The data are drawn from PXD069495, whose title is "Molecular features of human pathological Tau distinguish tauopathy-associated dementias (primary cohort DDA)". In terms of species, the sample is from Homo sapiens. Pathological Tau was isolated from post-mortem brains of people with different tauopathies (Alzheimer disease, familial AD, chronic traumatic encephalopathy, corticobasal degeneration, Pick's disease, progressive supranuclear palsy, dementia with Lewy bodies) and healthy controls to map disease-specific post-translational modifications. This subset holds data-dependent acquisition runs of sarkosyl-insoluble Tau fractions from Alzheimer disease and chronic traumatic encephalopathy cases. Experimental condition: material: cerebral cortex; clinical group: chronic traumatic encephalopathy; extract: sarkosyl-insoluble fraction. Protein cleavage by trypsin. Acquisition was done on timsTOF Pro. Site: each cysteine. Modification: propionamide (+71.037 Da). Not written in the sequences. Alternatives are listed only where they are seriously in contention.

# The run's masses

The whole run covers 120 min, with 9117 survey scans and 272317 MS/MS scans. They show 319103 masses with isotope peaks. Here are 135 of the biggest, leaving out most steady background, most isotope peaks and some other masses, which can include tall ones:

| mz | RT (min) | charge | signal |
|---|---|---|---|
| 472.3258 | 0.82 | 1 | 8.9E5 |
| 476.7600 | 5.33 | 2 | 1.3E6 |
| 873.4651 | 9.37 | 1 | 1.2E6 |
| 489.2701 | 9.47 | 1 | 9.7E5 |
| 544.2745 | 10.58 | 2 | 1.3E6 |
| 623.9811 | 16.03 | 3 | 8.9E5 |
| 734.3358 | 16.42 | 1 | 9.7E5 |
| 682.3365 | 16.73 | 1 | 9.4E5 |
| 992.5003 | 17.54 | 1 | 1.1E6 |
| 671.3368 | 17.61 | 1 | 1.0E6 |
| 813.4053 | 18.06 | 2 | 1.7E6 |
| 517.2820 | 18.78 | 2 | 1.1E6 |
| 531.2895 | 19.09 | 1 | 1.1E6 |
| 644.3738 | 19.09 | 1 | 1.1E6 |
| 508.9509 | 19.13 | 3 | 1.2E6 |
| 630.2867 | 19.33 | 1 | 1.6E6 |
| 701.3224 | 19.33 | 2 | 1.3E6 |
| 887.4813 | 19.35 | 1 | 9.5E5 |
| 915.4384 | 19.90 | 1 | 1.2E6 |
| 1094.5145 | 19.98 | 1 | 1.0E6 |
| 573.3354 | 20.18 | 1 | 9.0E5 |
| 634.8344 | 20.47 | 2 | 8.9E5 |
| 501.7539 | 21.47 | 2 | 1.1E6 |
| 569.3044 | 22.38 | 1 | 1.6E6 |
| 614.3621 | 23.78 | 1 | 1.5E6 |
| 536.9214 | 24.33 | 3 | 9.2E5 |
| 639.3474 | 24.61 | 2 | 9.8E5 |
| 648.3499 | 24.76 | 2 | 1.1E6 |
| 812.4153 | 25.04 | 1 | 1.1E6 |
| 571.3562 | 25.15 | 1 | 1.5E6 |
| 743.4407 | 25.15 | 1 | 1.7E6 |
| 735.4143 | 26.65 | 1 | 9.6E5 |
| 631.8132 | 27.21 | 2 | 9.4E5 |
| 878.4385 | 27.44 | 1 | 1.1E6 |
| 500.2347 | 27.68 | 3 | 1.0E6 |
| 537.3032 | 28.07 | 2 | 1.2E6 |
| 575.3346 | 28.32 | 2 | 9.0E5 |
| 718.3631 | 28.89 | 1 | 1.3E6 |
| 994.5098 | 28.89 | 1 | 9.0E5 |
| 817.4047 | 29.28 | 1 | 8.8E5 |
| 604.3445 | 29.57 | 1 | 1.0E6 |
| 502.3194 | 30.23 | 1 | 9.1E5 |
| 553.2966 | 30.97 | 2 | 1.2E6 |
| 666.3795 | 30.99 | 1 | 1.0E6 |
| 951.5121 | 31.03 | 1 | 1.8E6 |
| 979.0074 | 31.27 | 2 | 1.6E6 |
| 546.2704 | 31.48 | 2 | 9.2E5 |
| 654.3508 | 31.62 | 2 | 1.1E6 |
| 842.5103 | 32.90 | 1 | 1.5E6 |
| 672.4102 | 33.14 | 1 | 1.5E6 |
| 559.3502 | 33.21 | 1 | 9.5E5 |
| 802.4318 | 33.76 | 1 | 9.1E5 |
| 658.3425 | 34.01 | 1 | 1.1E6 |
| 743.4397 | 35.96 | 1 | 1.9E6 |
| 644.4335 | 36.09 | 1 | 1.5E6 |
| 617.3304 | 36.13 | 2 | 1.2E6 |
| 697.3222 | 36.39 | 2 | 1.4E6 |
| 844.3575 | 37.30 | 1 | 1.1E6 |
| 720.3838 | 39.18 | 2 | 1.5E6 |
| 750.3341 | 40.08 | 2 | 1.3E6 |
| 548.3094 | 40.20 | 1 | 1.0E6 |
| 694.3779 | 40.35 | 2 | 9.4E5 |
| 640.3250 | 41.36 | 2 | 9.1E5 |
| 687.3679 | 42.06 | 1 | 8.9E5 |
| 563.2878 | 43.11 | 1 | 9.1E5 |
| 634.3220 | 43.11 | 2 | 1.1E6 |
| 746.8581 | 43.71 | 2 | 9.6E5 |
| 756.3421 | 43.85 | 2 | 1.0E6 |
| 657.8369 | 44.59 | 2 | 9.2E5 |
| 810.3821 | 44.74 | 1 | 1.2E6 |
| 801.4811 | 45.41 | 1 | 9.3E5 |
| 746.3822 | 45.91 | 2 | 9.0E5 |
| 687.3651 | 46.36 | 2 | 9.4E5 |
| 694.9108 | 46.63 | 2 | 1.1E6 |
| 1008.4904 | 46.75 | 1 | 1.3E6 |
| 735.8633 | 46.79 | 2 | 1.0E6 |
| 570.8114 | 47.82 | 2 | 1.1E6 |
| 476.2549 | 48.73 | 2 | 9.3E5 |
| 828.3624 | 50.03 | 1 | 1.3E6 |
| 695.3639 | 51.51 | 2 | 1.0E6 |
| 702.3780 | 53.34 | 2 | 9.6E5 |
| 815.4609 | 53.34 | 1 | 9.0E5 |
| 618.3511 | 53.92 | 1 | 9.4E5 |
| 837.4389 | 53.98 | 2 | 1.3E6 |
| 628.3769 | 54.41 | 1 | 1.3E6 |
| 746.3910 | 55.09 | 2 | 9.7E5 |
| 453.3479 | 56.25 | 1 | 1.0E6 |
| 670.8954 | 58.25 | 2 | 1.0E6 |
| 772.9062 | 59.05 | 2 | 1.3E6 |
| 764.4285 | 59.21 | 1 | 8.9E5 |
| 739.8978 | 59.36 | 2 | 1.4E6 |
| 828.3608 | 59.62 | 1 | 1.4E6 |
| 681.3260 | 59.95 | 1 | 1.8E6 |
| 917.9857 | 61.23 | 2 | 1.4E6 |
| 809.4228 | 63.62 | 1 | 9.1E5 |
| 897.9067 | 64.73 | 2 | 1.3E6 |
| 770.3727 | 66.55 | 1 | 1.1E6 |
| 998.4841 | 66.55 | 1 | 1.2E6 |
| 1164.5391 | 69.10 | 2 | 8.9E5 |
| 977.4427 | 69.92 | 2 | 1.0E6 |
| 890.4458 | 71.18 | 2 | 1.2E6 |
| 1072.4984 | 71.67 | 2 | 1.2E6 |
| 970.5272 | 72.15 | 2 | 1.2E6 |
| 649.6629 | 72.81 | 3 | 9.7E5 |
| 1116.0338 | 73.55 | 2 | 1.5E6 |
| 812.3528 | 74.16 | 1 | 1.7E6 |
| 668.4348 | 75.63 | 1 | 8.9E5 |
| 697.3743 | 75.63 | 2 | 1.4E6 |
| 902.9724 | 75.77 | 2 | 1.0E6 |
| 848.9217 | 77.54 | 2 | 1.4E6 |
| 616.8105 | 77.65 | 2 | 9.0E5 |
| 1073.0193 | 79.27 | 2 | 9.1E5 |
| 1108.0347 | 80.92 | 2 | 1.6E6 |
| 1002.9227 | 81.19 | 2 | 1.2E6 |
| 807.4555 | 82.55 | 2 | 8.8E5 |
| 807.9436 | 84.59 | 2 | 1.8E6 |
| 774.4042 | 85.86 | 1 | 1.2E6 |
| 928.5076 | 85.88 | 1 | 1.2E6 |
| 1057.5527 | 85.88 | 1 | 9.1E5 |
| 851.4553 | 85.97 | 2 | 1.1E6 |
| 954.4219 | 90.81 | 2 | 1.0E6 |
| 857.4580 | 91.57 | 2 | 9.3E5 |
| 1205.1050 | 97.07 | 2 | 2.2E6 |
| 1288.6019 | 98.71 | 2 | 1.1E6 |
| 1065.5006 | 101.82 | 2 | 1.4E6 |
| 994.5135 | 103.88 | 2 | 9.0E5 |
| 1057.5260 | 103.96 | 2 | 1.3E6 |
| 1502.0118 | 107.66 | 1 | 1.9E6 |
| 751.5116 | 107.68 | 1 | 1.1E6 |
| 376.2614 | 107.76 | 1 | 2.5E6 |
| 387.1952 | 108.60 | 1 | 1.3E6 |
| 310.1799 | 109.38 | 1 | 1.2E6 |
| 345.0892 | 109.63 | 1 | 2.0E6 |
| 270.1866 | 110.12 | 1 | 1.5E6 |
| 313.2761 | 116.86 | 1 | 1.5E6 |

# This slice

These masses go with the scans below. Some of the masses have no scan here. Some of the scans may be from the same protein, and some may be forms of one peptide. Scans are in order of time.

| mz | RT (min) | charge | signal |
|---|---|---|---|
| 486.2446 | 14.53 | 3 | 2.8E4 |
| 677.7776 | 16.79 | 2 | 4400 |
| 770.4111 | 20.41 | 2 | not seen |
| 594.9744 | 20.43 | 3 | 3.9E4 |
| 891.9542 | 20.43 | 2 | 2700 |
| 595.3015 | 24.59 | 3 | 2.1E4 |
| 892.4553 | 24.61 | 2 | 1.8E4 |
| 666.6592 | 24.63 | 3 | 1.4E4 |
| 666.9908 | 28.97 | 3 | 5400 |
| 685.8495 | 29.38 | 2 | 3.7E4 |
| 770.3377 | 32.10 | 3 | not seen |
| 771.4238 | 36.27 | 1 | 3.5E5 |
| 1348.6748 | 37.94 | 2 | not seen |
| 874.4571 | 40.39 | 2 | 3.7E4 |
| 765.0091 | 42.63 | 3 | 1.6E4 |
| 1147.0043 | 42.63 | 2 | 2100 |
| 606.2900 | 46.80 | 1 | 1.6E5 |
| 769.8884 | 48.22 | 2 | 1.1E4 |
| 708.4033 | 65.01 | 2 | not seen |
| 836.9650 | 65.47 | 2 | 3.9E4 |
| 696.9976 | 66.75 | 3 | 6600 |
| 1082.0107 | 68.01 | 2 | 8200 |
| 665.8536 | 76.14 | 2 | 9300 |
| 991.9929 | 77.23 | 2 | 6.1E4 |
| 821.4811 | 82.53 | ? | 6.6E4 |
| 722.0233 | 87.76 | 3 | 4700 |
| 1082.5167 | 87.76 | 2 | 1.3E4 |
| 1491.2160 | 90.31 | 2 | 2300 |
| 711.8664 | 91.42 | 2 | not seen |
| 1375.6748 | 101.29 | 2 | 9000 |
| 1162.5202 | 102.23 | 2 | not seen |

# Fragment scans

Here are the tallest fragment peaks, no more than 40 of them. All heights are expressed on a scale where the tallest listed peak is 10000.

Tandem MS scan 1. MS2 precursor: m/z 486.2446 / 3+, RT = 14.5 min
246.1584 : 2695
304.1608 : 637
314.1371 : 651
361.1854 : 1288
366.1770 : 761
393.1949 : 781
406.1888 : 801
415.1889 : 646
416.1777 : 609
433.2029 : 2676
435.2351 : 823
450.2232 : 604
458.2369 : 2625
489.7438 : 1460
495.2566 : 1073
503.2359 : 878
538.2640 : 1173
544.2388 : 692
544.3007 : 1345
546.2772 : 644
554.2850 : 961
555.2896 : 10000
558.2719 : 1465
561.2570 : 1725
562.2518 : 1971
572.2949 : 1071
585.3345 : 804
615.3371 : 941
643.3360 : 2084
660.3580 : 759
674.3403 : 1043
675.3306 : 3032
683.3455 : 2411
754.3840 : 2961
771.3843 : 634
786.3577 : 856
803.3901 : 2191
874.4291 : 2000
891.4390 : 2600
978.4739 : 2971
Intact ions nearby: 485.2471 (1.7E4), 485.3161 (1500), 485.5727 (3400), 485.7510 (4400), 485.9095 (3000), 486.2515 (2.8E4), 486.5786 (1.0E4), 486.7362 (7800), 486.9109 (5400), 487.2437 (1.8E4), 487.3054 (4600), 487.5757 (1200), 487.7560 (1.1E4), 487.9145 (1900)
Best hit: MPIHSHAQPPDAR
Assignment confidence: high
Source protein: Protein FAM171B (FAM171B, Q6P995)
Interpreted peaks: y(2) 246.16; y(3) 361.19; internal-PIHS 435.24; y(4) 458.24; y(9)++ 489.74; y(5)-NH3 538.26; y(5) 555.29; y(10)++ 558.27; internal-PIHSH 572.29; internal-PIHSHA 643.34; y(6) 683.35; y(7) 754.38; y(8)-NH3 874.43; y(8) 891.44; y(9) 978.47

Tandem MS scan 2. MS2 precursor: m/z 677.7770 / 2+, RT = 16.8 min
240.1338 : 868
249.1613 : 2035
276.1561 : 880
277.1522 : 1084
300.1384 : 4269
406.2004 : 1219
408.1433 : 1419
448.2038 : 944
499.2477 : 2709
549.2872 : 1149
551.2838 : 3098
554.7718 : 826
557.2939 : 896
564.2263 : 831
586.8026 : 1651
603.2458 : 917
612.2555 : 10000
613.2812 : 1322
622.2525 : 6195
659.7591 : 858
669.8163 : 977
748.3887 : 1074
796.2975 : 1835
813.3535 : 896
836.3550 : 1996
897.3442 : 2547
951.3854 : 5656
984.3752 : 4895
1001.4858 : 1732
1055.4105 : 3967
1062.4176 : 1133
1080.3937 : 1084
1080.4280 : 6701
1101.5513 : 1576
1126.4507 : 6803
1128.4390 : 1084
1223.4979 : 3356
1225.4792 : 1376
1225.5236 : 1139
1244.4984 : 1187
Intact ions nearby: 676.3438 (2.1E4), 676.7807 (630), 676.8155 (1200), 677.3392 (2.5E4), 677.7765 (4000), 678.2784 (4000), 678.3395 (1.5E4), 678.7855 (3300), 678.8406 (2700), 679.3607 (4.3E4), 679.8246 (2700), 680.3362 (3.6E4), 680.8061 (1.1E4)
Best hit: MPAASTCCGDEK
Assignment confidence: high
Source protein: Protein transport protein Sec16A (SEC16A, O15027)
Interpreted peaks: internal-PAA 240.13; y(2) 276.16; b(3) 300.14; y(4) 448.20; y(11)-H2O++ 603.25; y(11)++ 612.26; y(5) 622.25; y(6) 796.30; y(7) 897.34; y(8) 984.38; y(9) 1055.41; y(10) 1126.45; y(11) 1223.50

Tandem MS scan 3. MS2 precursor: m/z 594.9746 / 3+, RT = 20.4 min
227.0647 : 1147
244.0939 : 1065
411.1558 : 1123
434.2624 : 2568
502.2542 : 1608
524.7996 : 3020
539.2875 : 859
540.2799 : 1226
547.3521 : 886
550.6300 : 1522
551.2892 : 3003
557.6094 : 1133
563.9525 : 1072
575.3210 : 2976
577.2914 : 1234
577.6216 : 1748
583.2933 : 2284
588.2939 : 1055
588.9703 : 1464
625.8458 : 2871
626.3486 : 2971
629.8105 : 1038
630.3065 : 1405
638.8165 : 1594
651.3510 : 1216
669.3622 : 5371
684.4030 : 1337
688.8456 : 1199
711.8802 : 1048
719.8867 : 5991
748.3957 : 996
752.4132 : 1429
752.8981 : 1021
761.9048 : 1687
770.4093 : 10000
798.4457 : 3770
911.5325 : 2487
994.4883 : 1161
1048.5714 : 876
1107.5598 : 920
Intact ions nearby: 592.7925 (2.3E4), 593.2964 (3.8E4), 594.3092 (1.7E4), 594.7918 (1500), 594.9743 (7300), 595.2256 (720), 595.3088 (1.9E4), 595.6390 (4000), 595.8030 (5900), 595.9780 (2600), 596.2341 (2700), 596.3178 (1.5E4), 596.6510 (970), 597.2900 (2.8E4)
Best hit: DQTTSTTHINHISTVK
Assignment confidence: high
Source protein: Protein FAM171B (FAM171B, Q6P995)
Interpreted peaks: b(2)-NH3 227.06; b(2) 244.09; y(4) 434.26; internal-HINH 502.25; y(9)++ 524.80; y(5) 547.35; y(10)++ 575.32; precursor-H2O+++ 588.97; y(11)++ 625.85; y(11)++ M+1 626.35; y(12)++ 669.36; y(6) 684.40; y(13)++ 719.89; y(14)-NH3++ 761.90; y(14)++ 770.41; y(7) 798.45; y(8) 911.53

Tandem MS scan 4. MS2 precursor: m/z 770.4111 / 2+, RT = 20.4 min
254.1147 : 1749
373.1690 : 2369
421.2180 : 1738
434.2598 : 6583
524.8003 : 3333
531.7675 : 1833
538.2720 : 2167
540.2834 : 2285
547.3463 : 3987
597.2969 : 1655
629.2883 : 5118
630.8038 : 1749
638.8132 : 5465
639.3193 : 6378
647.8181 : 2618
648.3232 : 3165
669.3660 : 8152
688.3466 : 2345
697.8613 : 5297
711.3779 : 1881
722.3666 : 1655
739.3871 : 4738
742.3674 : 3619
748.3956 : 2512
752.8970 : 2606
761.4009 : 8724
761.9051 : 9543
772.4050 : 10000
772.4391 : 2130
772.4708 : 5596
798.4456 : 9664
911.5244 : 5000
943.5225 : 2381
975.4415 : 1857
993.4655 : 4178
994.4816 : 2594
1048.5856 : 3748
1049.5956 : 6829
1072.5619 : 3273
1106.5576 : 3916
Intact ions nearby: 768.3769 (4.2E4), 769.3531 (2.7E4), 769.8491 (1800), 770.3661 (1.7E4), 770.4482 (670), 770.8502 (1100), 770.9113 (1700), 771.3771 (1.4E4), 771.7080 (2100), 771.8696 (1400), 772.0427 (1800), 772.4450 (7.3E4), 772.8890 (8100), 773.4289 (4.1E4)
Compared with scan 3, the neutral mass is about 243.09 Da lighter. The peaks in common include that scan's y(4), y(5), y(7), y(8), y(9)++ and y(12)++.
Best hit: TTSTTHINHISTVK
Assignment confidence: high
Source protein: Protein FAM171B (FAM171B, Q6P995)
Interpreted peaks: b(4)-H2O 373.17; y(4) 434.26; y(9)++ 524.80; y(5) 547.35; b(11)++ 597.30; b(6) 629.29; b(12)-H2O++ 638.81; b(12)-NH3++ 639.32; b(12)++ 647.82; b(12)++ M+1 648.32; y(12)++ 669.37; b(13)-H2O++ 688.35; y(13)-NH3++ 711.38; b(7) 742.37; precursor-H2O++ 761.40; precursor-NH3++ 761.91; y(7) 798.45; y(8) 911.52; b(9) 993.47; y(9) 1048.59; b(10) 1106.56

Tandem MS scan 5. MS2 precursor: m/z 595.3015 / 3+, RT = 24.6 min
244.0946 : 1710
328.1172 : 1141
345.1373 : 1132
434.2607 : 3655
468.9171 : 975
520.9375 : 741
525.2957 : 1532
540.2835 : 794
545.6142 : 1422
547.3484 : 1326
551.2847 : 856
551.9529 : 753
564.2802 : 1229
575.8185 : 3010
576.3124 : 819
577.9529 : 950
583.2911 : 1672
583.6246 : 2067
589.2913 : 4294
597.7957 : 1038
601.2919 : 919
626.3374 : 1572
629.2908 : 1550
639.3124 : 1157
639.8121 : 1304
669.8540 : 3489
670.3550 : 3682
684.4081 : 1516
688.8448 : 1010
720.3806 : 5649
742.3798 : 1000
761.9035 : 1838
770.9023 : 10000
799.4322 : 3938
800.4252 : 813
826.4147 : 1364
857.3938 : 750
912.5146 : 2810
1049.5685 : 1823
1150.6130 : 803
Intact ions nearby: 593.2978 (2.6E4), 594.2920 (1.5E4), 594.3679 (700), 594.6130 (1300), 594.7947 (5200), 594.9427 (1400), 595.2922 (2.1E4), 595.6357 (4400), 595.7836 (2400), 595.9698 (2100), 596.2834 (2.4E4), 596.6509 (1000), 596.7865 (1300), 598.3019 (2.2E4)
Compared with scan 3, this peptide measures about 0.98 Da heavier. The peaks in common include that scan's b(2), y(4), y(5) and y(6). Moved by the same mass, divided by the ion's charge: scan 3's y(7) to 799.43, y(8) to 912.51, y(9)++ to 525.30, y(10)++ to 575.82, y(11)++ to 626.34.
Best hit: DQTTSTTHIN(deam)HISTVK
Assignment confidence: high
Source protein: Protein FAM171B (FAM171B, Q6P995)
Interpreted peaks: b(2) 244.09; b(3)-NH3 328.12; b(3) 345.14; y(4) 434.26; y(9)++ 525.30; y(5) 547.35; y(10)++ 575.82; precursor-H2O+++ 589.29; y(11)++ 626.34; y(12)++ 669.85; y(12)++ M+1 670.36; y(6) 684.41; y(13)++ 720.38; y(14)-H2O++ 761.90; y(14)++ 770.90; y(7) 799.43; y(15)-NH3++ 826.41; y(8) 912.51; y(9) 1049.57; y(10) 1150.61

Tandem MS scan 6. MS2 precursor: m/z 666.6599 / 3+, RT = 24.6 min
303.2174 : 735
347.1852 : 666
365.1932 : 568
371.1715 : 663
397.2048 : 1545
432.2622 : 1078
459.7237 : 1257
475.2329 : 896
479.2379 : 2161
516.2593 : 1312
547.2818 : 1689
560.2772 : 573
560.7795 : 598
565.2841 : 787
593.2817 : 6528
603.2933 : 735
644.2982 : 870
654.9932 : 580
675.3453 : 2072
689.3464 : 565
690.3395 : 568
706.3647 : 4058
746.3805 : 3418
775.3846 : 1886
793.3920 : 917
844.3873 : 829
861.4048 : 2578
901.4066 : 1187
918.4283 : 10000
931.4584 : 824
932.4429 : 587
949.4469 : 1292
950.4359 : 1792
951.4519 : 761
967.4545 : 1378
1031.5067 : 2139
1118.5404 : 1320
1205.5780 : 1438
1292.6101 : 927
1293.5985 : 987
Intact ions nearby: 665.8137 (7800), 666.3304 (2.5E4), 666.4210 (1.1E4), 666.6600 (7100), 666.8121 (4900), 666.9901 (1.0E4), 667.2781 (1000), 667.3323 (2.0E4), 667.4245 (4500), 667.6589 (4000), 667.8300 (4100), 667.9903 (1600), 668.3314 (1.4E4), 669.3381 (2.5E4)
Best hit: HINNNLSSSLGDAQDEKR
Assignment confidence: high
Source protein: Protein FAM171B (FAM171B, Q6P995)
Interpreted peaks: y(2) 303.22; b(3)-H2O 347.19; b(3) 365.19; b(7)++ 397.20; y(3) 432.26; y(8)++ 459.72; b(9)-H2O++ 475.23; b(4) 479.24; y(9)++ 516.26; y(4) 547.28; b(11)-H2O++ 560.28; b(11)-NH3++ 560.78; a(5) 565.28; b(5) 593.28; y(11)++ 603.29; y(5) 675.35; b(6)-NH3 689.35; b(6) 706.36; y(6) 746.38; b(7)-H2O 775.38; b(7) 793.39; y(7)-NH3 844.39; y(7) 861.40; y(8)-NH3 901.41; y(8) 918.43; b(9)-H2O 949.45; b(9)-NH3 950.44; b(9) 967.45; y(9) 1031.51; y(10) 1118.54; y(11) 1205.58; y(12) 1292.61

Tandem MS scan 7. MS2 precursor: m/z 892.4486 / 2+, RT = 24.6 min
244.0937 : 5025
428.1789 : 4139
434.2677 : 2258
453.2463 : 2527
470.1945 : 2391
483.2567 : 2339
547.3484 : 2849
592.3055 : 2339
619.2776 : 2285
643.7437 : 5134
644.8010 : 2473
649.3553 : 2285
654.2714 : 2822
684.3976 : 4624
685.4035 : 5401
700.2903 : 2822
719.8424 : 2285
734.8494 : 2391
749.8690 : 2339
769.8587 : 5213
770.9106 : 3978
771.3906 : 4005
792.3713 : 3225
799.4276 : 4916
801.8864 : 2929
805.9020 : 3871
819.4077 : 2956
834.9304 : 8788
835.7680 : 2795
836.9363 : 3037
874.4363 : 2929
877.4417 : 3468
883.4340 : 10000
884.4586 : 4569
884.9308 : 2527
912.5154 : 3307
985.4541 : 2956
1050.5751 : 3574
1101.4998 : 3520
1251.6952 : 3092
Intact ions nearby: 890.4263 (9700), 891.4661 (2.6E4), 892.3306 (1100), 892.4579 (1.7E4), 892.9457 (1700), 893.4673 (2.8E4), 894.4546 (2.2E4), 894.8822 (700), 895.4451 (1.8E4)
The same neutral mass as scan 5, in a different charge state and at about the same time. Shared peaks include that scan's b(2), y(4), y(5), y(6), y(7), y(8) and y(14)++.
Best hit: DQTTSTTHIN(deam)HISTVK
Assignment confidence: high
Source protein: Protein FAM171B (FAM171B, Q6P995)
Interpreted peaks: b(2) 244.09; b(4)-H2O 428.18; y(4) 434.27; internal-TTHI 453.25; y(5) 547.35; b(11)++ 619.28; y(6) 684.40; b(14)++ 769.86; y(14)++ 770.91; y(7) 799.43; b(15)++ 819.41; y(15)++ 834.93; precursor-H2O++ 883.43; y(8) 912.52; b(9) 985.45

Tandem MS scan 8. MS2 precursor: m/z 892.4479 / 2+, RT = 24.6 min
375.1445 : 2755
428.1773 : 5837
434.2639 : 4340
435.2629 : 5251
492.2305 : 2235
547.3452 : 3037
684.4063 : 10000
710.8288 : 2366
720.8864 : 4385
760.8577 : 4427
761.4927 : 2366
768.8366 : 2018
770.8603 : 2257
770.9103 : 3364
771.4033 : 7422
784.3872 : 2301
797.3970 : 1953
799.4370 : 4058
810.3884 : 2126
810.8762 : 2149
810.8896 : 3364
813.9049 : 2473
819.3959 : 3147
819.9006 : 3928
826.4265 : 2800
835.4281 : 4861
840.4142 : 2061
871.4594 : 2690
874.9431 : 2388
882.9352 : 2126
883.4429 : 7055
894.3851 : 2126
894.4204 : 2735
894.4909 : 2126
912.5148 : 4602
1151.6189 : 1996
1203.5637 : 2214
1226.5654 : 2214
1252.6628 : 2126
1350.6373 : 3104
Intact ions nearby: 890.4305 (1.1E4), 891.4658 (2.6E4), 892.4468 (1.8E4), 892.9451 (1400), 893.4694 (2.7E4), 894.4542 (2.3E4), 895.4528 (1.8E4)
Same precursor as scan 7 and at about the same time. The peaks in common include scan 7's b(15)++, y(4), y(5), y(6), y(7), y(8) and y(14)++.
Best hit: DQTTSTTHIN(deam)HISTVK
Assignment confidence: fairly high
Source protein: Protein FAM171B (FAM171B, Q6P995)
Interpreted peaks: b(4)-H2O 428.18; y(4) 434.26; y(5) 547.35; y(6) 684.41; b(13)-NH3++ 710.83; b(14)-H2O++ 760.86; y(14)++ 770.91; y(7) 799.44; b(15)-H2O++ 810.39; b(15)-NH3++ 810.88; b(15)-H2O++ M+1 810.89; b(15)++ 819.40; b(15)++ M+1 819.90; y(15)-NH3++ 826.43; precursor-H2O++ 883.44; y(8) 912.51; b(12) 1350.64

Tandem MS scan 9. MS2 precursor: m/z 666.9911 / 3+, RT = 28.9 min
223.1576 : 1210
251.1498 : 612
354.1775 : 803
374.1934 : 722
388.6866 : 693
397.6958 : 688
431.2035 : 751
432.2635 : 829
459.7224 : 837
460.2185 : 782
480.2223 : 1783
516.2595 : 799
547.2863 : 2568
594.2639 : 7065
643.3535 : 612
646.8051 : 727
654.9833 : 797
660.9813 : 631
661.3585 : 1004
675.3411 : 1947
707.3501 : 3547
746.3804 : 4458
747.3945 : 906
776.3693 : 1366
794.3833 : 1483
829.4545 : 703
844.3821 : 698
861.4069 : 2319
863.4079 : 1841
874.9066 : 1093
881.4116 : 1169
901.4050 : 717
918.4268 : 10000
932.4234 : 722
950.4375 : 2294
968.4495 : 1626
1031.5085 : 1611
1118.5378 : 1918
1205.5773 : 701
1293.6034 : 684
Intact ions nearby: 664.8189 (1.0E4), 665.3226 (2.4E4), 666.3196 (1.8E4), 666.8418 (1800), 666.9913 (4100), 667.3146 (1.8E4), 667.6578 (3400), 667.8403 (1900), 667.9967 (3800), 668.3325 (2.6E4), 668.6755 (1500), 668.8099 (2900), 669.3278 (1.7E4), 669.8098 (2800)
Relative to scan 6, this peptide measures about 0.99 Da heavier. The peaks in common include scan 6's y(6), y(7), y(8), y(8)++, y(9), y(9)++, y(10) and y(11). Shifted by that mass, divided by the ion's charge: scan 6's b(4) to 480.22, b(5) to 594.26, b(6) to 707.35, b(7) to 794.38, b(7)++ to 397.70.
Best hit: HINN(deam)NLSSSLGDAQDEKR
Assignment confidence: low
Alternative assignments: HIN(deam)NNLSSSLGDAQDEKR - very low; HINNN(deam)LSSSLGDAQDEKR - very low
The site of the modification is ambiguous.
Source protein: Protein FAM171B (FAM171B, Q6P995)
Interpreted peaks for the leading candidate: a(2) 223.16; b(2) 251.15; b(6)++ 354.18; b(7)-H2O++ 388.69; b(7)++ 397.70; y(7)++ 431.20; y(3) 432.26; y(8)++ 459.72; b(4) 480.22; y(9)++ 516.26; y(4) 547.29; b(5) 594.26; y(12)++ 646.81; precursor-H2O+++ 660.98; y(5) 675.34; b(6) 707.35; y(6) 746.38; b(7)-H2O 776.37; b(7) 794.38; y(7)-NH3 844.38; y(7) 861.41; b(8)-H2O 863.41; y(16)++ 874.91; b(8) 881.41; y(8)-NH3 901.41; y(8) 918.43; b(9)-H2O 950.44; b(9) 968.45; y(9) 1031.51; y(10) 1118.54; y(11) 1205.58

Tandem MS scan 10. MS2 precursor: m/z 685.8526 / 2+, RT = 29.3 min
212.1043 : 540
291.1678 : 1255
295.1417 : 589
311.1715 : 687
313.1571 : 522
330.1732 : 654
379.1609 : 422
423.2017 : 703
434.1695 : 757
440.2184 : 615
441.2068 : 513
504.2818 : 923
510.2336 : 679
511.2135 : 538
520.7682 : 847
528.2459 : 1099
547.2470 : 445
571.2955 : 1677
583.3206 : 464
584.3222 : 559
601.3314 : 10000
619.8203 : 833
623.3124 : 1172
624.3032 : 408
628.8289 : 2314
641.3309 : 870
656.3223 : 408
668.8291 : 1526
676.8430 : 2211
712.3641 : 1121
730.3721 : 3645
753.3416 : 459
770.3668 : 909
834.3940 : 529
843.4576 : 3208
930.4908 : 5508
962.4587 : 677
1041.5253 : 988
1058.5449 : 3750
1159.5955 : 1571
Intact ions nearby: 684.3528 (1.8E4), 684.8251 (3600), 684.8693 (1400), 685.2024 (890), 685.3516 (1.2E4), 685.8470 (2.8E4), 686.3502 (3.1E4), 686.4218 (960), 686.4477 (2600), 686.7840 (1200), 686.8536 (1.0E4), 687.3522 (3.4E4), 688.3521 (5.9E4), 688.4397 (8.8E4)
Best hit: NPTQSLEPNVGSK
Assignment confidence: high
Source protein: Protein FAM171B (FAM171B, Q6P995)
Interpreted peaks: b(2) 212.10; y(3) 291.17; b(3)-H2O 295.14; internal-PNV 311.17; b(4)-H2O 423.20; b(4) 441.21; y(5) 504.28; b(5)-H2O 510.23; b(5)-NH3 511.21; y(10)-H2O++ 520.77; b(5) 528.25; y(11)-H2O++ 571.30; y(6)-H2O 583.32; y(6) 601.33; y(12)-H2O++ 619.82; b(6)-H2O 623.31; b(6)-NH3 624.30; y(12)++ 628.83; b(6) 641.33; internal-PTQSLE 656.32; precursor-H2O++ 676.84; y(7)-H2O 712.36; y(7) 730.37; b(7)-NH3 753.34; b(7) 770.37; y(8) 843.46; y(9) 930.49; y(10)-NH3 1041.53; y(10) 1058.54; y(11) 1159.60

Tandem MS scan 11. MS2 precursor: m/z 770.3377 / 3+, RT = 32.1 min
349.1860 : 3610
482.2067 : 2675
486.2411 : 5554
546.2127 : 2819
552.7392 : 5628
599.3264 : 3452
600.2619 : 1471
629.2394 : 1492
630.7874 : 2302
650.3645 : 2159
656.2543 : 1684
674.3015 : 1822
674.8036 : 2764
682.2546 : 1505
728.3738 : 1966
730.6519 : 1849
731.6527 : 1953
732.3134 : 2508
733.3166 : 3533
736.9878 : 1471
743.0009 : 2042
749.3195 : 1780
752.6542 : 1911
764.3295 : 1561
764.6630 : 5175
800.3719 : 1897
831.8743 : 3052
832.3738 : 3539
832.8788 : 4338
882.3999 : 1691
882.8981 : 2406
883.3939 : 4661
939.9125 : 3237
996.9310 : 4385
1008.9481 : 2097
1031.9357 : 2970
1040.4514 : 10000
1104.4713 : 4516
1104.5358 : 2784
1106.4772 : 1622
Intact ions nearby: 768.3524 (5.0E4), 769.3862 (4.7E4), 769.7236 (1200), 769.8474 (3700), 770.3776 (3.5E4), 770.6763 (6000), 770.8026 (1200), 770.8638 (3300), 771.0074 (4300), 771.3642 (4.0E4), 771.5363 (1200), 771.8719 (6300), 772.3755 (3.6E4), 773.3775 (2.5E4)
Best hit: TQSNDTSLDSGVDM(ox)NELHSSR
Assignment confidence: high
Source protein: Protein FAM171B (FAM171B, Q6P995)
Interpreted peaks: y(3) 349.19; y(4) 486.24; b(5) 546.21; y(9)++ 552.74; y(5) 599.33; y(11)++ 630.79; y(12)++ 674.30; y(12)++ M+1 674.80; y(6) 728.37; precursor-H2O+++ 764.33; precursor-NH3+++ 764.66; y(15)++ 831.87; y(15)++ M+1 832.37; y(15)++ M+2 832.88; y(16)++ 882.40; y(16)++ M+1 882.90; y(16)++ M+2 883.39; y(17)++ 939.91; y(18)++ 996.93; y(19)-NH3++ 1031.94; y(19)++ 1040.45; y(9) 1104.47; b(11) 1106.48

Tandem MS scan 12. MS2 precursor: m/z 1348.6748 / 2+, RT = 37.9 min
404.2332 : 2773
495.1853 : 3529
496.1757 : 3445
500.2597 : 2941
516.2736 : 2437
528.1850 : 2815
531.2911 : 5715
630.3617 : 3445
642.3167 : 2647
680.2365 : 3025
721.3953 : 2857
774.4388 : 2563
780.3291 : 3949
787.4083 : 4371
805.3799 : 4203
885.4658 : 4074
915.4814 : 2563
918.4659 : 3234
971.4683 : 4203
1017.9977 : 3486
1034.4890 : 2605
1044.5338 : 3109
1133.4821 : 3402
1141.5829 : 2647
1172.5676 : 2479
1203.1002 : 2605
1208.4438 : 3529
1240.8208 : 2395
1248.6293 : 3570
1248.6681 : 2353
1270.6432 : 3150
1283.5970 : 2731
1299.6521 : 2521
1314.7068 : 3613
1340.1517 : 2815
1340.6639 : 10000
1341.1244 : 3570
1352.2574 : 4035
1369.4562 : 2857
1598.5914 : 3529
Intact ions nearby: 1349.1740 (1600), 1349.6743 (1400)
Best hit: SDLSLIQQQQQQQQQQQQQQKQ
Assignment confidence: medium
Source protein: Protein FAM171B (FAM171B, Q6P995), if the peptide is right
Interpreted peaks: b(5) 516.27; y(4) 531.29; y(5)-NH3 642.32; y(6) 787.41; b(8) 885.47; y(7) 915.48; y(16)++ 1034.49; b(10) 1141.58; y(10) 1299.65; precursor-NH3++ 1340.15

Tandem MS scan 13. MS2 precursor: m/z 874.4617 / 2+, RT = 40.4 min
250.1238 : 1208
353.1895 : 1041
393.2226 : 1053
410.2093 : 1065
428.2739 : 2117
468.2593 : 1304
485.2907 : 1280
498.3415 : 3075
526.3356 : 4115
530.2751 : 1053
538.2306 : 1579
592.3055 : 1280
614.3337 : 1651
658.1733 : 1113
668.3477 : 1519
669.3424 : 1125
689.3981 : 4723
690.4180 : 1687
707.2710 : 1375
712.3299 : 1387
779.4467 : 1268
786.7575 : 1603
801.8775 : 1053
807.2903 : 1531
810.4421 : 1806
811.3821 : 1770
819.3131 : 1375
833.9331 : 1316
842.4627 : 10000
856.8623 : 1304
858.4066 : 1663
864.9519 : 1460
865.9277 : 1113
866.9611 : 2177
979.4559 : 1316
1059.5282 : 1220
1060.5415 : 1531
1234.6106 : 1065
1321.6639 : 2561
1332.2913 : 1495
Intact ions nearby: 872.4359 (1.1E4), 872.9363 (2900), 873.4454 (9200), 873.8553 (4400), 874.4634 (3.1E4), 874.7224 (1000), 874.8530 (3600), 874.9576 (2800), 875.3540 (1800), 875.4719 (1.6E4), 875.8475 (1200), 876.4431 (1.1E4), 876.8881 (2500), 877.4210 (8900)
Best hit: KGQLVYGQLM(ox)EPVNR
Assignment confidence: fairly high
Source protein: Protein FAM171B (FAM171B, Q6P995)
Interpreted peaks: y(4)-NH3 468.26; y(4) 485.29; a(5) 498.34; b(5) 526.34; y(9)++ 530.28; y(5) 614.33; b(6) 689.40; precursor-CH4SO++ 842.46; y(9) 1059.53; y(11) 1321.66

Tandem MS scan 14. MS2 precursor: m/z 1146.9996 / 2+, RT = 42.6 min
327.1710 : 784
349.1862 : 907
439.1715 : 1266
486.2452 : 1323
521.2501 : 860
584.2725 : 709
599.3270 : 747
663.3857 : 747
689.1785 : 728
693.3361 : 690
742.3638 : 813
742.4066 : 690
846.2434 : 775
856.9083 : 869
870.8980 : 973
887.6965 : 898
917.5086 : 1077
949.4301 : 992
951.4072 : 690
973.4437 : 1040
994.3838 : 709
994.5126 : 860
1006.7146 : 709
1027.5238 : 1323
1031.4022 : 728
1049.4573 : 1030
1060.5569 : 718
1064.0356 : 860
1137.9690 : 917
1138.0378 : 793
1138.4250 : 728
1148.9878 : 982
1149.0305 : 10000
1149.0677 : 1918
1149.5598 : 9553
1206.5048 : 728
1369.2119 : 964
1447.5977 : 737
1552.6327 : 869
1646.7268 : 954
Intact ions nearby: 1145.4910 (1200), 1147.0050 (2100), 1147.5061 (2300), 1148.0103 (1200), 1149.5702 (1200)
Relative to scan 11, the neutral mass is about 16.01 Da lighter. The peaks in common include scan 11's y(3), y(4) and y(5).
Best hit: TQSNDTSLDSGVDMNELHSSR
Assignment confidence: fairly high
Source protein: Protein FAM171B (FAM171B, Q6P995)
Interpreted peaks: y(3) 349.19; y(4) 486.25; y(5) 599.33; y(8) 973.44; b(10) 1049.46; y(15) 1646.73

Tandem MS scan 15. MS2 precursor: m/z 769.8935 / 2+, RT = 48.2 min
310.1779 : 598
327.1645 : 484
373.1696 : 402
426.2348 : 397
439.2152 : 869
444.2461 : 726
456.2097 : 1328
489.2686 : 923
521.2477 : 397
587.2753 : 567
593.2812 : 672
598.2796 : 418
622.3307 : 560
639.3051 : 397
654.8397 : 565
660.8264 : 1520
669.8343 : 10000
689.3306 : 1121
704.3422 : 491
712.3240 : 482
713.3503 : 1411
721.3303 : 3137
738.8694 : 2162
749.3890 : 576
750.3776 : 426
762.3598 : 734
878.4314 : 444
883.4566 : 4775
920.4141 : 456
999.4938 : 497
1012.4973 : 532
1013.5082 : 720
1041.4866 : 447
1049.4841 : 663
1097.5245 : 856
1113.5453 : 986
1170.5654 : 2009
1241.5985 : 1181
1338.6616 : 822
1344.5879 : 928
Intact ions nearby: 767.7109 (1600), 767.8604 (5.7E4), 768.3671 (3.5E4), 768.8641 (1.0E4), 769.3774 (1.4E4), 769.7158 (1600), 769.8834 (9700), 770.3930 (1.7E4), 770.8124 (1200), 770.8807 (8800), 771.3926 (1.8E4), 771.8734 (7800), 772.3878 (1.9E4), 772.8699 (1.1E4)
Best hit: ISPAGTEPAYIEYK
Assignment confidence: high
Source protein: Disco-interacting protein 2 homolog B (DIP2B, Q9P265)
Interpreted peaks: y(2) 310.18; internal-PAGT 327.16; b(5) 426.23; y(3) 439.22; internal-PAGTE 456.21; y(12)-H2O++ 660.83; y(12)++ 669.83; y(13)-H2O++ 704.34; y(13)++ 713.35; y(7) 883.46; y(8) 1012.50; y(9) 1113.55; y(10) 1170.57; y(11) 1241.60; y(12) 1338.66

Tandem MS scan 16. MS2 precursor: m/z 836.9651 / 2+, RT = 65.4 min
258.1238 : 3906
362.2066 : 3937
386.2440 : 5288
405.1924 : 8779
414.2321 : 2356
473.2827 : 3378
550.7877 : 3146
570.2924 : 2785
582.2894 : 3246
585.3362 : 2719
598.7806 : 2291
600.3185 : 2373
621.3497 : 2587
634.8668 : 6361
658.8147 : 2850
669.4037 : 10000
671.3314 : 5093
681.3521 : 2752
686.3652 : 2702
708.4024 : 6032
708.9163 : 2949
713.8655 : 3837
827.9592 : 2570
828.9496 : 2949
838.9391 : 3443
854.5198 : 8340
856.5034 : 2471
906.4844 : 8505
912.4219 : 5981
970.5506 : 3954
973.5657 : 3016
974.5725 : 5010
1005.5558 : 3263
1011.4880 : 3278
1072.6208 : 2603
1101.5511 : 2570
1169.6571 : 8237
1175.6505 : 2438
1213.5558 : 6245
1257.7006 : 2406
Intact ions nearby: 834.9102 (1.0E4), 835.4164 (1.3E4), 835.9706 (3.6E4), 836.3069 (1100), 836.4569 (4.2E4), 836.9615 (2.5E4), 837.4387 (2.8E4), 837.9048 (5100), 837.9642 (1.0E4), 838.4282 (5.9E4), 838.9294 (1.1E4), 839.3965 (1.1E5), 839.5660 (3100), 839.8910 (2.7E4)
Best hit: AWFVSLDGKPVAQVR
Assignment confidence: high
Source protein: Protein FAM171B (FAM171B, Q6P995)
Interpreted peaks: b(2) 258.12; b(3) 405.19; internal-LDGK 414.23; y(4) 473.28; y(11)++ 585.34; y(12)++ 634.87; y(6) 669.40; b(6)-H2O 686.37; y(13)++ 708.40; precursor-H2O++ 827.96; y(8) 854.52; y(11) 1169.66

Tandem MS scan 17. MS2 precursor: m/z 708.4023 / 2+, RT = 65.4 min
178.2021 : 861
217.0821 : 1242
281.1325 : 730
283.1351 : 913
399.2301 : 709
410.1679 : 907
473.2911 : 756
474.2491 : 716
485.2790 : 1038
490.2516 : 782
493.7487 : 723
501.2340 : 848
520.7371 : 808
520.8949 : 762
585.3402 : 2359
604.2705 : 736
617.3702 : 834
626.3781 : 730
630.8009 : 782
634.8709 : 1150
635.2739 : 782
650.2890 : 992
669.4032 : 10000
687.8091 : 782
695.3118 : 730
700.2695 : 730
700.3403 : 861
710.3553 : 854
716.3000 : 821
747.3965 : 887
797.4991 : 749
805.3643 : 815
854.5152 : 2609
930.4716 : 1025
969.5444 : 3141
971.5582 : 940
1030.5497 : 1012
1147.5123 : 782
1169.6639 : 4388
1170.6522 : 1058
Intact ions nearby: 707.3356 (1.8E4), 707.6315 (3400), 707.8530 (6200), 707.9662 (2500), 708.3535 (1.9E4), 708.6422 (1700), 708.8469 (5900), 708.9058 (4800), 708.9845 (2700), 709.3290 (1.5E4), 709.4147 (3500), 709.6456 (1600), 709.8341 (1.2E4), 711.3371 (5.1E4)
Relative to scan 16, this peptide measures about 257.13 Da lighter. The peaks in common include that scan's y(4), y(6), y(8), y(11), y(11)++ and y(12)++.
Best hit: FVSLDGKPVAQVR
Assignment confidence: high
Source protein: Protein FAM171B (FAM171B, Q6P995)
Interpreted peaks: y(4) 473.29; y(9)++ 485.28; y(11)++ 585.34; y(12)++ 634.87; y(6) 669.40; b(7) 747.40; y(7) 797.50; y(8) 854.52; y(9) 969.54; y(11) 1169.66

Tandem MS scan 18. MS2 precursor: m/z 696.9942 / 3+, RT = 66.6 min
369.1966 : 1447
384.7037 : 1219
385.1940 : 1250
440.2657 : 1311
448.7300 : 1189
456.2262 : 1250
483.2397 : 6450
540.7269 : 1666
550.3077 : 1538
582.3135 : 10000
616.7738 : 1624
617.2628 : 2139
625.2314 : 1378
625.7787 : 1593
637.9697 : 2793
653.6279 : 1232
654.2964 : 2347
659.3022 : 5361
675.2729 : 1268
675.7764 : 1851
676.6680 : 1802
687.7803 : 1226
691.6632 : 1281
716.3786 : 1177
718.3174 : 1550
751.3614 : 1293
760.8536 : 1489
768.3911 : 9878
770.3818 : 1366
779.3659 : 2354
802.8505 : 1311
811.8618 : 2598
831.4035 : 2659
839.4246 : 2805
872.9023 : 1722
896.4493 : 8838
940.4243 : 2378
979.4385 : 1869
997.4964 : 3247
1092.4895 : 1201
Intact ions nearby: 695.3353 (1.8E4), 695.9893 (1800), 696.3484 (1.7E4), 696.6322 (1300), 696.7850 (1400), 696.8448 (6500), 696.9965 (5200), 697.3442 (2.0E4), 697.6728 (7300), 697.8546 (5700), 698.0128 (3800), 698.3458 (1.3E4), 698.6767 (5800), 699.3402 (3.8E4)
Best hit: IPAWTFDM(ox)NTGAWVNHGR
Assignment confidence: high
Source protein: Protein FAM171B (FAM171B, Q6P995)
Interpreted peaks: y(3) 369.20; y(6)++ 384.70; y(8)++ 448.73; internal-PAWT 456.23; y(4) 483.24; y(5) 582.31; y(17)+++ 659.30; b(6) 716.38; internal-PAWTFD 718.32; y(6)-NH3 751.36; y(13)++ 760.85; y(6) 768.39; y(14)-NH3++ 802.85; b(7) 831.40; y(7) 839.42; y(8) 896.45; y(17)-H2O++ 979.44; y(9) 997.50; b(9) 1092.49

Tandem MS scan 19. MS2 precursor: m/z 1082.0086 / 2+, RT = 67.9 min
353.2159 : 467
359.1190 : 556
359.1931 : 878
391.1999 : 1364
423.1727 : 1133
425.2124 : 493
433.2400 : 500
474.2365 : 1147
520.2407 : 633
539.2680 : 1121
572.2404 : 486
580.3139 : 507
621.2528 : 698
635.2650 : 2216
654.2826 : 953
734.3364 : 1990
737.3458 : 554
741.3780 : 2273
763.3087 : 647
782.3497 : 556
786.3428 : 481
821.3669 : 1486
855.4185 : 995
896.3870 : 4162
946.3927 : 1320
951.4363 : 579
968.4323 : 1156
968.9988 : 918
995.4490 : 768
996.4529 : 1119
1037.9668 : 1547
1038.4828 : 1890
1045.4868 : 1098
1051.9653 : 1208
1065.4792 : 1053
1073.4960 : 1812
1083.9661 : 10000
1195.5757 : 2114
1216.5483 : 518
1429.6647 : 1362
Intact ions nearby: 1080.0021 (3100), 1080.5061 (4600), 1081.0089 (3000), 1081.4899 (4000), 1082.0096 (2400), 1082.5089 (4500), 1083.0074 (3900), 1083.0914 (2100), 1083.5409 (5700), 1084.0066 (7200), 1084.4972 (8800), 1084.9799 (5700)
Best hit: IYNEDVSFLSVNQNN(deam)YSR
Assignment confidence: medium
Alternative assignments: IYNEDVSFLSVNQN(deam)NYSR - very low
The site of the modification is ambiguous.
Source protein: Protein FAM171B (FAM171B, Q6P995)
Interpreted peaks for the leading candidate: internal-NED 359.12; b(3) 391.20; y(3) 425.21; b(4) 520.24; b(5) 635.27; y(5) 654.28; b(6) 734.34; y(6) 782.35; b(7) 821.37; y(7) 896.39; b(8) 968.43; y(8) 995.45; y(9)-NH3 1065.48; precursor-NH3++ 1073.50; y(10) 1195.58; y(12) 1429.66

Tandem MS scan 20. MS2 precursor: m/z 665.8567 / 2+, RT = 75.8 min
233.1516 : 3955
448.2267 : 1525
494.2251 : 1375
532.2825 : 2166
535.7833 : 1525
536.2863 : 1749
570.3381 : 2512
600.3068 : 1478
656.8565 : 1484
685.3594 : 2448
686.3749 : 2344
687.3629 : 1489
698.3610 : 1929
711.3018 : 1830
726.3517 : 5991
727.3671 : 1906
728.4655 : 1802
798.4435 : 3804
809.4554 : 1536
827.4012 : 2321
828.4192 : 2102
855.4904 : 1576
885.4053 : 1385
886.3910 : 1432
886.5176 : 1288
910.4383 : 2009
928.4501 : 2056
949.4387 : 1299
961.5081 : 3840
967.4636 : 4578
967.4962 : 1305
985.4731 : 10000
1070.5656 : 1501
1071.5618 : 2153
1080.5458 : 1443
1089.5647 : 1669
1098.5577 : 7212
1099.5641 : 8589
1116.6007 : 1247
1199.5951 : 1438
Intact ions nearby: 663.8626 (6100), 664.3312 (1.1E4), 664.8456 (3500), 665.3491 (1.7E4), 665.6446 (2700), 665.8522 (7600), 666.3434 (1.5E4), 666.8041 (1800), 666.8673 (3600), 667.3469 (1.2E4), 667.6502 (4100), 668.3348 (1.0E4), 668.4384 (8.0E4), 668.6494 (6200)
Best hit: VDNFLHTTGITL
Assignment confidence: high
Source protein: Protein FAM171B (FAM171B, Q6P995)
Interpreted peaks: y(2) 233.15; b(11)++ 600.31; precursor-H2O++ 656.86; a(6) 698.36; b(6) 726.35; b(7) 827.40; y(8) 855.49; b(8)-H2O 910.44; b(8) 928.45; b(9)-H2O 967.46; b(9) 985.47; a(10) 1070.57; b(10)-H2O 1080.55; b(10) 1098.56; y(10)-NH3 1099.56; y(10) 1116.60; b(11) 1199.60

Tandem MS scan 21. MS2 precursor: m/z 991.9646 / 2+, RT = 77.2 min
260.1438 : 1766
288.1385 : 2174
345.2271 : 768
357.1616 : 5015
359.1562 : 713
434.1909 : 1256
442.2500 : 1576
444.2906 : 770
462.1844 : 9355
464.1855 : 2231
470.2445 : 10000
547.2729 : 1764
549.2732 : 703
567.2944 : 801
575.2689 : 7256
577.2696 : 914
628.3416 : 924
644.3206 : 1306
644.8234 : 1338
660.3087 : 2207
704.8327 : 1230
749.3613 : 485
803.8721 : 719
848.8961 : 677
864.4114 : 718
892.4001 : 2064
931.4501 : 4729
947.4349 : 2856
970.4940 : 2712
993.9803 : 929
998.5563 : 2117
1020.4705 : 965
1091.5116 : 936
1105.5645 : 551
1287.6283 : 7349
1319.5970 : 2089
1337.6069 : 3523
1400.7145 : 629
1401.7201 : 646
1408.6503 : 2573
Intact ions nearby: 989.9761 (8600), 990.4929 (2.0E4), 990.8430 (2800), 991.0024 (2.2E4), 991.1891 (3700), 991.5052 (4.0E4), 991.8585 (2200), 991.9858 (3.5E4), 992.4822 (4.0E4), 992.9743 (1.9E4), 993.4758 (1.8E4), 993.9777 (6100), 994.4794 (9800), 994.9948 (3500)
Best hit: TWCLPADWGDLQTYSR
Assignment confidence: low
Source protein: Tubulin polyglutamylase TTLL6 (TTLL6, Q8N841), if the peptide is right
Interpreted peaks: a(2) 260.14; b(2) 288.14; a(3) 434.19; b(3) 462.18; a(4) 547.27; b(4) 575.27; y(12)++ 704.83; y(12) 1408.65

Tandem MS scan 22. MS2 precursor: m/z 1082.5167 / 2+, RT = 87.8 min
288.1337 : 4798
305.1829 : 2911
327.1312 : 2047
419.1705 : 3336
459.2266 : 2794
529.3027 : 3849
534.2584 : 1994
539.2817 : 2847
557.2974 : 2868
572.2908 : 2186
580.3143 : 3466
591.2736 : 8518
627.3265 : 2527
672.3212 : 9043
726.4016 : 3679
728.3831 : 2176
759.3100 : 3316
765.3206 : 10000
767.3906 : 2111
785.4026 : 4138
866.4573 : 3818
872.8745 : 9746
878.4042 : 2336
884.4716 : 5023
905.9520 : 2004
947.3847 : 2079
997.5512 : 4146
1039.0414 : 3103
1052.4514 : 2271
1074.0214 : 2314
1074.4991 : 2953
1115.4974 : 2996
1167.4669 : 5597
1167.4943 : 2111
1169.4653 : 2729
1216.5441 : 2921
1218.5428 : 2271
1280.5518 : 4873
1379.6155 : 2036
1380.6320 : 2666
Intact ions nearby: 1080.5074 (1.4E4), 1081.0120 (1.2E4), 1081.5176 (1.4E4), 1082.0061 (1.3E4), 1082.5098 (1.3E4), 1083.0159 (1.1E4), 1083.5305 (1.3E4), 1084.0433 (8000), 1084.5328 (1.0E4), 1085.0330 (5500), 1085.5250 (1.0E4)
Best hit: ISAEGVDIVLDCLCGDNTGK
Assignment confidence: high
Source protein: Synaptic vesicle membrane protein VAT-1 homolog-like (VAT1L, Q9HCJ6)
Interpreted peaks: y(3) 305.18; y(5) 534.26; b(6)-H2O 539.28; b(6) 557.30; y(6) 591.27; b(7) 672.32; y(7) 765.32; b(8)-H2O 767.39; b(8) 785.40; b(9)-H2O 866.46; y(8) 878.40; b(9) 884.47; b(10) 997.55; y(9) 1052.45; y(10) 1167.47; y(11) 1280.55; y(12) 1379.62

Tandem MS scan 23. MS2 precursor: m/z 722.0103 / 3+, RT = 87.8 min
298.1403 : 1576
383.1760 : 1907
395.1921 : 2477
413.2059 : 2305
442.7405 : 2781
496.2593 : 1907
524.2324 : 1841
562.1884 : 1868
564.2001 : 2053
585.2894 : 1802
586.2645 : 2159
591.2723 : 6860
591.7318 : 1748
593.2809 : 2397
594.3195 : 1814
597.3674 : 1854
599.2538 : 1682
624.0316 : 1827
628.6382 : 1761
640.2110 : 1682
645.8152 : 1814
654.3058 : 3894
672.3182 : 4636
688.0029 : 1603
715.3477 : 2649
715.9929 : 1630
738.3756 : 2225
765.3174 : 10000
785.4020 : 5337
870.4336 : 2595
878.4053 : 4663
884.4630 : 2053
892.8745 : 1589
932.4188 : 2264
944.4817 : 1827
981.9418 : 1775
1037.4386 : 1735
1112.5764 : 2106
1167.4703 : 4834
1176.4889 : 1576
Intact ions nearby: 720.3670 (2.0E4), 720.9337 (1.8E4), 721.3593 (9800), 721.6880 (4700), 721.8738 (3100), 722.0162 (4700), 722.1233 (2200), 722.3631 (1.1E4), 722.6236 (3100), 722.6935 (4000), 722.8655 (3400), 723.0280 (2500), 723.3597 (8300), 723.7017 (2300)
The same neutral mass as scan 22, at another charge and at about the same time. The peaks in common include scan 22's b(7), b(8), b(9), y(6), y(7), y(8) and y(10).
Best hit: ISAEGVDIVLDCLCGDNTGK
Assignment confidence: fairly high
Source protein: Synaptic vesicle membrane protein VAT-1 homolog-like (VAT1L, Q9HCJ6)
Interpreted peaks: y(6) 591.27; b(7)-H2O 654.31; b(7) 672.32; y(7) 765.32; b(8) 785.40; y(8) 878.41; b(9) 884.46; b(11) 1112.58; y(10) 1167.47

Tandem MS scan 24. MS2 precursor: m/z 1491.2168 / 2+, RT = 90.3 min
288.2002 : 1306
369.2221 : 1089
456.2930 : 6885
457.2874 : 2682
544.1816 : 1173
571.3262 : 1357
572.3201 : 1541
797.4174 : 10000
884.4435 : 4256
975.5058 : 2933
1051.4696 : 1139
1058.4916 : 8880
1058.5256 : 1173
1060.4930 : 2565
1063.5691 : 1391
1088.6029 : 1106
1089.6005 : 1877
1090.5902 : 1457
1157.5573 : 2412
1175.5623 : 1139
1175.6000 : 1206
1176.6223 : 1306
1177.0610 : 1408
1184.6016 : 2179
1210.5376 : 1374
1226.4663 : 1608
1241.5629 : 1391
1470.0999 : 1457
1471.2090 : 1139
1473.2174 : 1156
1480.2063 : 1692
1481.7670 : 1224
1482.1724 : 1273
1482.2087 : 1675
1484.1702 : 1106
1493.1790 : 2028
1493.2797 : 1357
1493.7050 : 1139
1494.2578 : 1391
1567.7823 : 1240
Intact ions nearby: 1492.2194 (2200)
Best hit: ILYLEDLDLSSSESGTTVCSPEDPALR
Assignment confidence: fairly high
Source protein: Protein FAM171B (FAM171B, Q6P995)
Interpreted peaks: y(2) 288.20; y(4) 456.29; y(5) 571.33; y(7) 797.42; y(8) 884.44; b(8) 975.51; y(9) 1058.49; b(9) 1088.60; y(10) 1157.56; y(22)++ 1175.56; b(10) 1175.60; y(11)-NH3 1241.56; precursor-H2O++ 1482.21

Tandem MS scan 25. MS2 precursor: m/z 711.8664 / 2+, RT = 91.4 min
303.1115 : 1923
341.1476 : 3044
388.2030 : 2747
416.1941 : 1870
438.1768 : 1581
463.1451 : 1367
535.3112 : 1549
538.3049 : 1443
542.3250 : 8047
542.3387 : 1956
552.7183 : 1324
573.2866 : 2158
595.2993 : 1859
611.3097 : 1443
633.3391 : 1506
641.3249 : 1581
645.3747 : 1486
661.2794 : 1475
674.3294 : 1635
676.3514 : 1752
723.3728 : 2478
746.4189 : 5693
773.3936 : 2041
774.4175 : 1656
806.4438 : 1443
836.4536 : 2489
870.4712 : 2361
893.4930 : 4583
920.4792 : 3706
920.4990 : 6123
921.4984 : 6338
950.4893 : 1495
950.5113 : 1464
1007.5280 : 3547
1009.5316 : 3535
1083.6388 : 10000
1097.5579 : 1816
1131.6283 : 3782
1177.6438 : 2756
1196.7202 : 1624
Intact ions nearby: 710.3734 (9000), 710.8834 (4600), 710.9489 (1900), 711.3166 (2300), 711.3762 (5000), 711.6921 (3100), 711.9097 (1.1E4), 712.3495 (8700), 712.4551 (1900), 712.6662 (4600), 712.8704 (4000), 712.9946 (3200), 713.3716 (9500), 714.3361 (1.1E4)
Best hit: ACGLNFIDLMVR
Assignment confidence: high
Source protein: Synaptic vesicle membrane protein VAT-1 homolog-like (VAT1L, Q9HCJ6)
Interpreted peaks: b(3) 303.11; y(3)-NH3 388.20; b(4) 416.19; y(5) 633.34; y(11)++ 676.35; y(6) 746.42; y(7) 893.49; y(8) 1007.53; y(10) 1177.64

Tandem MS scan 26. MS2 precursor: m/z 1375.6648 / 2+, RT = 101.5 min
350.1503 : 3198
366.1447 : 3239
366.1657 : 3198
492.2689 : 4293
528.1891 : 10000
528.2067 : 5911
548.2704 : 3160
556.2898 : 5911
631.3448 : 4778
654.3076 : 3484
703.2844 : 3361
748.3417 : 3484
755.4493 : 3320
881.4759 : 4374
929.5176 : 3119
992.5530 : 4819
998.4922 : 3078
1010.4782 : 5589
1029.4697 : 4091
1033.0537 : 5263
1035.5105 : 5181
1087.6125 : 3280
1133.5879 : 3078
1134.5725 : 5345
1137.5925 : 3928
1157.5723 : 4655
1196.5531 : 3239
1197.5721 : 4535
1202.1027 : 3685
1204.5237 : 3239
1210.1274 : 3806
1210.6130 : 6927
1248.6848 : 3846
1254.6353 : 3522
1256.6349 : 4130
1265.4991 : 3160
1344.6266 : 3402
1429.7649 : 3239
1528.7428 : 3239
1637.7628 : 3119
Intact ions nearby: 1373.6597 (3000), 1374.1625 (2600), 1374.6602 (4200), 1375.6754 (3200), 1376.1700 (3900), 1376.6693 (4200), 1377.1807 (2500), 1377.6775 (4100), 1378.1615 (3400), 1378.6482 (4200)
Best hit: VMAFVNYNAWAEVVCTPVEFVYK
Assignment confidence: low
Source protein: Synaptic vesicle membrane protein VAT-1 homolog-like (VAT1L, Q9HCJ6), if the peptide is right
Interpreted peaks: y(7) 881.48; b(9) 1010.48; b(10) 1196.55

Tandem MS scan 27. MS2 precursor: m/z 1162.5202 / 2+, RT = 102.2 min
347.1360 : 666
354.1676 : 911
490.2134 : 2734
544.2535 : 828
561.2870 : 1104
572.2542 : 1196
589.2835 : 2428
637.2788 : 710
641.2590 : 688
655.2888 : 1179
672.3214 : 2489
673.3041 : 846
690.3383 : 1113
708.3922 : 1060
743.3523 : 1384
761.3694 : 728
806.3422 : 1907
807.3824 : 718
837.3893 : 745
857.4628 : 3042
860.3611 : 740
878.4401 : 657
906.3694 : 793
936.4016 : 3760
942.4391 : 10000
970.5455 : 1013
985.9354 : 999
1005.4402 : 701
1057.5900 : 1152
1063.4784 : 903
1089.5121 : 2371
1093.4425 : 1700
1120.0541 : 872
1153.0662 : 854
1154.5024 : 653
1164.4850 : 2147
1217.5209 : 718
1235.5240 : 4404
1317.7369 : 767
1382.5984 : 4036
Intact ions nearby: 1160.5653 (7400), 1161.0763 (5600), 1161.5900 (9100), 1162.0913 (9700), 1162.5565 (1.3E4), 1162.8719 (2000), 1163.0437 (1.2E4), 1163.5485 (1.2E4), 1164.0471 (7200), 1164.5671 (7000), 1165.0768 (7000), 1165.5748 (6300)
Best hit: IPDDMSFSEAAAFPMNFVTAY
Assignment confidence: fairly high
Source protein: Synaptic vesicle membrane protein VAT-1 homolog-like (VAT1L, Q9HCJ6)
Interpreted peaks: y(3) 354.17; internal-FPMN 490.21; internal-PMNFV 589.28; b(6)-H2O 641.26; b(7) 806.34; y(8) 942.44; y(9) 1089.51; b(10) 1093.44; b(11) 1164.49; b(12)-H2O 1217.52; b(12) 1235.52; b(13) 1382.60

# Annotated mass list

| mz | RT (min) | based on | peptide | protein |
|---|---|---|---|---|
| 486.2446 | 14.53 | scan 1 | MPIHSHAQPPDAR | FAM171B |
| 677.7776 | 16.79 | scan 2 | MPAASTCCGDEK | SEC16A |
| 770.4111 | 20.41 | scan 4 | TTSTTHINHISTVK | FAM171B |
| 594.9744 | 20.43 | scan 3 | DQTTSTTHINHISTVK | FAM171B |
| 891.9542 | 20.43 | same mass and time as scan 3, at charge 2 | DQTTSTTHINHISTVK | FAM171B |
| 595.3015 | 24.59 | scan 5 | DQTTSTTHIN(deam)HISTVK | FAM171B |
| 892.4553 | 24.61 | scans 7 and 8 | DQTTSTTHIN(deam)HISTVK | FAM171B |
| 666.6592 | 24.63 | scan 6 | HINNNLSSSLGDAQDEKR | FAM171B |
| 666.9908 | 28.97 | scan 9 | HINN(deam)NLSSSLGDAQDEKR (site uncertain) | FAM171B |
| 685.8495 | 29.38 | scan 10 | NPTQSLEPNVGSK | FAM171B |
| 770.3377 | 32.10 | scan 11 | TQSNDTSLDSGVDM(ox)NELHSSR | FAM171B |
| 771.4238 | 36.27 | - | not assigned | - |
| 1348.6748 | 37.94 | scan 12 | SDLSLIQQQQQQQQQQQQQQKQ (uncertain) | FAM171B, if the peptide is right |
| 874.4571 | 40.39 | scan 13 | KGQLVYGQLM(ox)EPVNR | FAM171B |
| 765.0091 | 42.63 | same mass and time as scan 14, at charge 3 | TQSNDTSLDSGVDMNELHSSR | FAM171B |
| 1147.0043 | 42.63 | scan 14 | TQSNDTSLDSGVDMNELHSSR | FAM171B |
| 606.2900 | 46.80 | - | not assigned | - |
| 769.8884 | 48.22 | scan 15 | ISPAGTEPAYIEYK | DIP2B |
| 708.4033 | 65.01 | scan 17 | FVSLDGKPVAQVR | FAM171B |
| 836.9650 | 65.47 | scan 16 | AWFVSLDGKPVAQVR | FAM171B |
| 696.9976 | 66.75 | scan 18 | IPAWTFDM(ox)NTGAWVNHGR | FAM171B |
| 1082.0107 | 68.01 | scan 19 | IYNEDVSFLSVNQNN(deam)YSR (site uncertain) | FAM171B |
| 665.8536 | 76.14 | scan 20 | VDNFLHTTGITL | FAM171B |
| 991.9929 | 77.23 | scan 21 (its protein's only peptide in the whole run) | TWCLPADWGDLQTYSR (uncertain) | TTLL6, if the peptide is right (rests on one peptide) |
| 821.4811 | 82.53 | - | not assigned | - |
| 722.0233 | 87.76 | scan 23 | ISAEGVDIVLDCLCGDNTGK | VAT1L |
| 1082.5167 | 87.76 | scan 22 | ISAEGVDIVLDCLCGDNTGK | VAT1L |
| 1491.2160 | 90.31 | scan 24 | ILYLEDLDLSSSESGTTVCSPEDPALR | FAM171B |
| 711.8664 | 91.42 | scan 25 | ACGLNFIDLMVR | VAT1L |
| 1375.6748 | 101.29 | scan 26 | VMAFVNYNAWAEVVCTPVEFVYK (uncertain) | VAT1L, if the peptide is right |
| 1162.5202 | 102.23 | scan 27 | IPDDMSFSEAAAFPMNFVTAY | VAT1L |

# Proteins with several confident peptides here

- Scans 1, 3, 4, 5, 6, 7, 8, 9, 10, 11, 13, 14, 16, 17, 18, 19, 20 and 24: 13 peptides of Protein FAM171B (FAM171B, Q6P995). These scans cover residues 227-238, 289-306, 401-416, 462-492, 496-513, 565-579, 589-601, 672-686, 698-718 and 735-761 of its 826 residues. Scan 12 may belong here too.
- Scans 22, 23, 25 and 27: 3 peptides of Synaptic vesicle membrane protein VAT-1 homolog-like (VAT1L, Q9HCJ6). These scans cover residues 77-88, 149-169 and 242-261 of its 419 residues. Scan 26 may belong here too.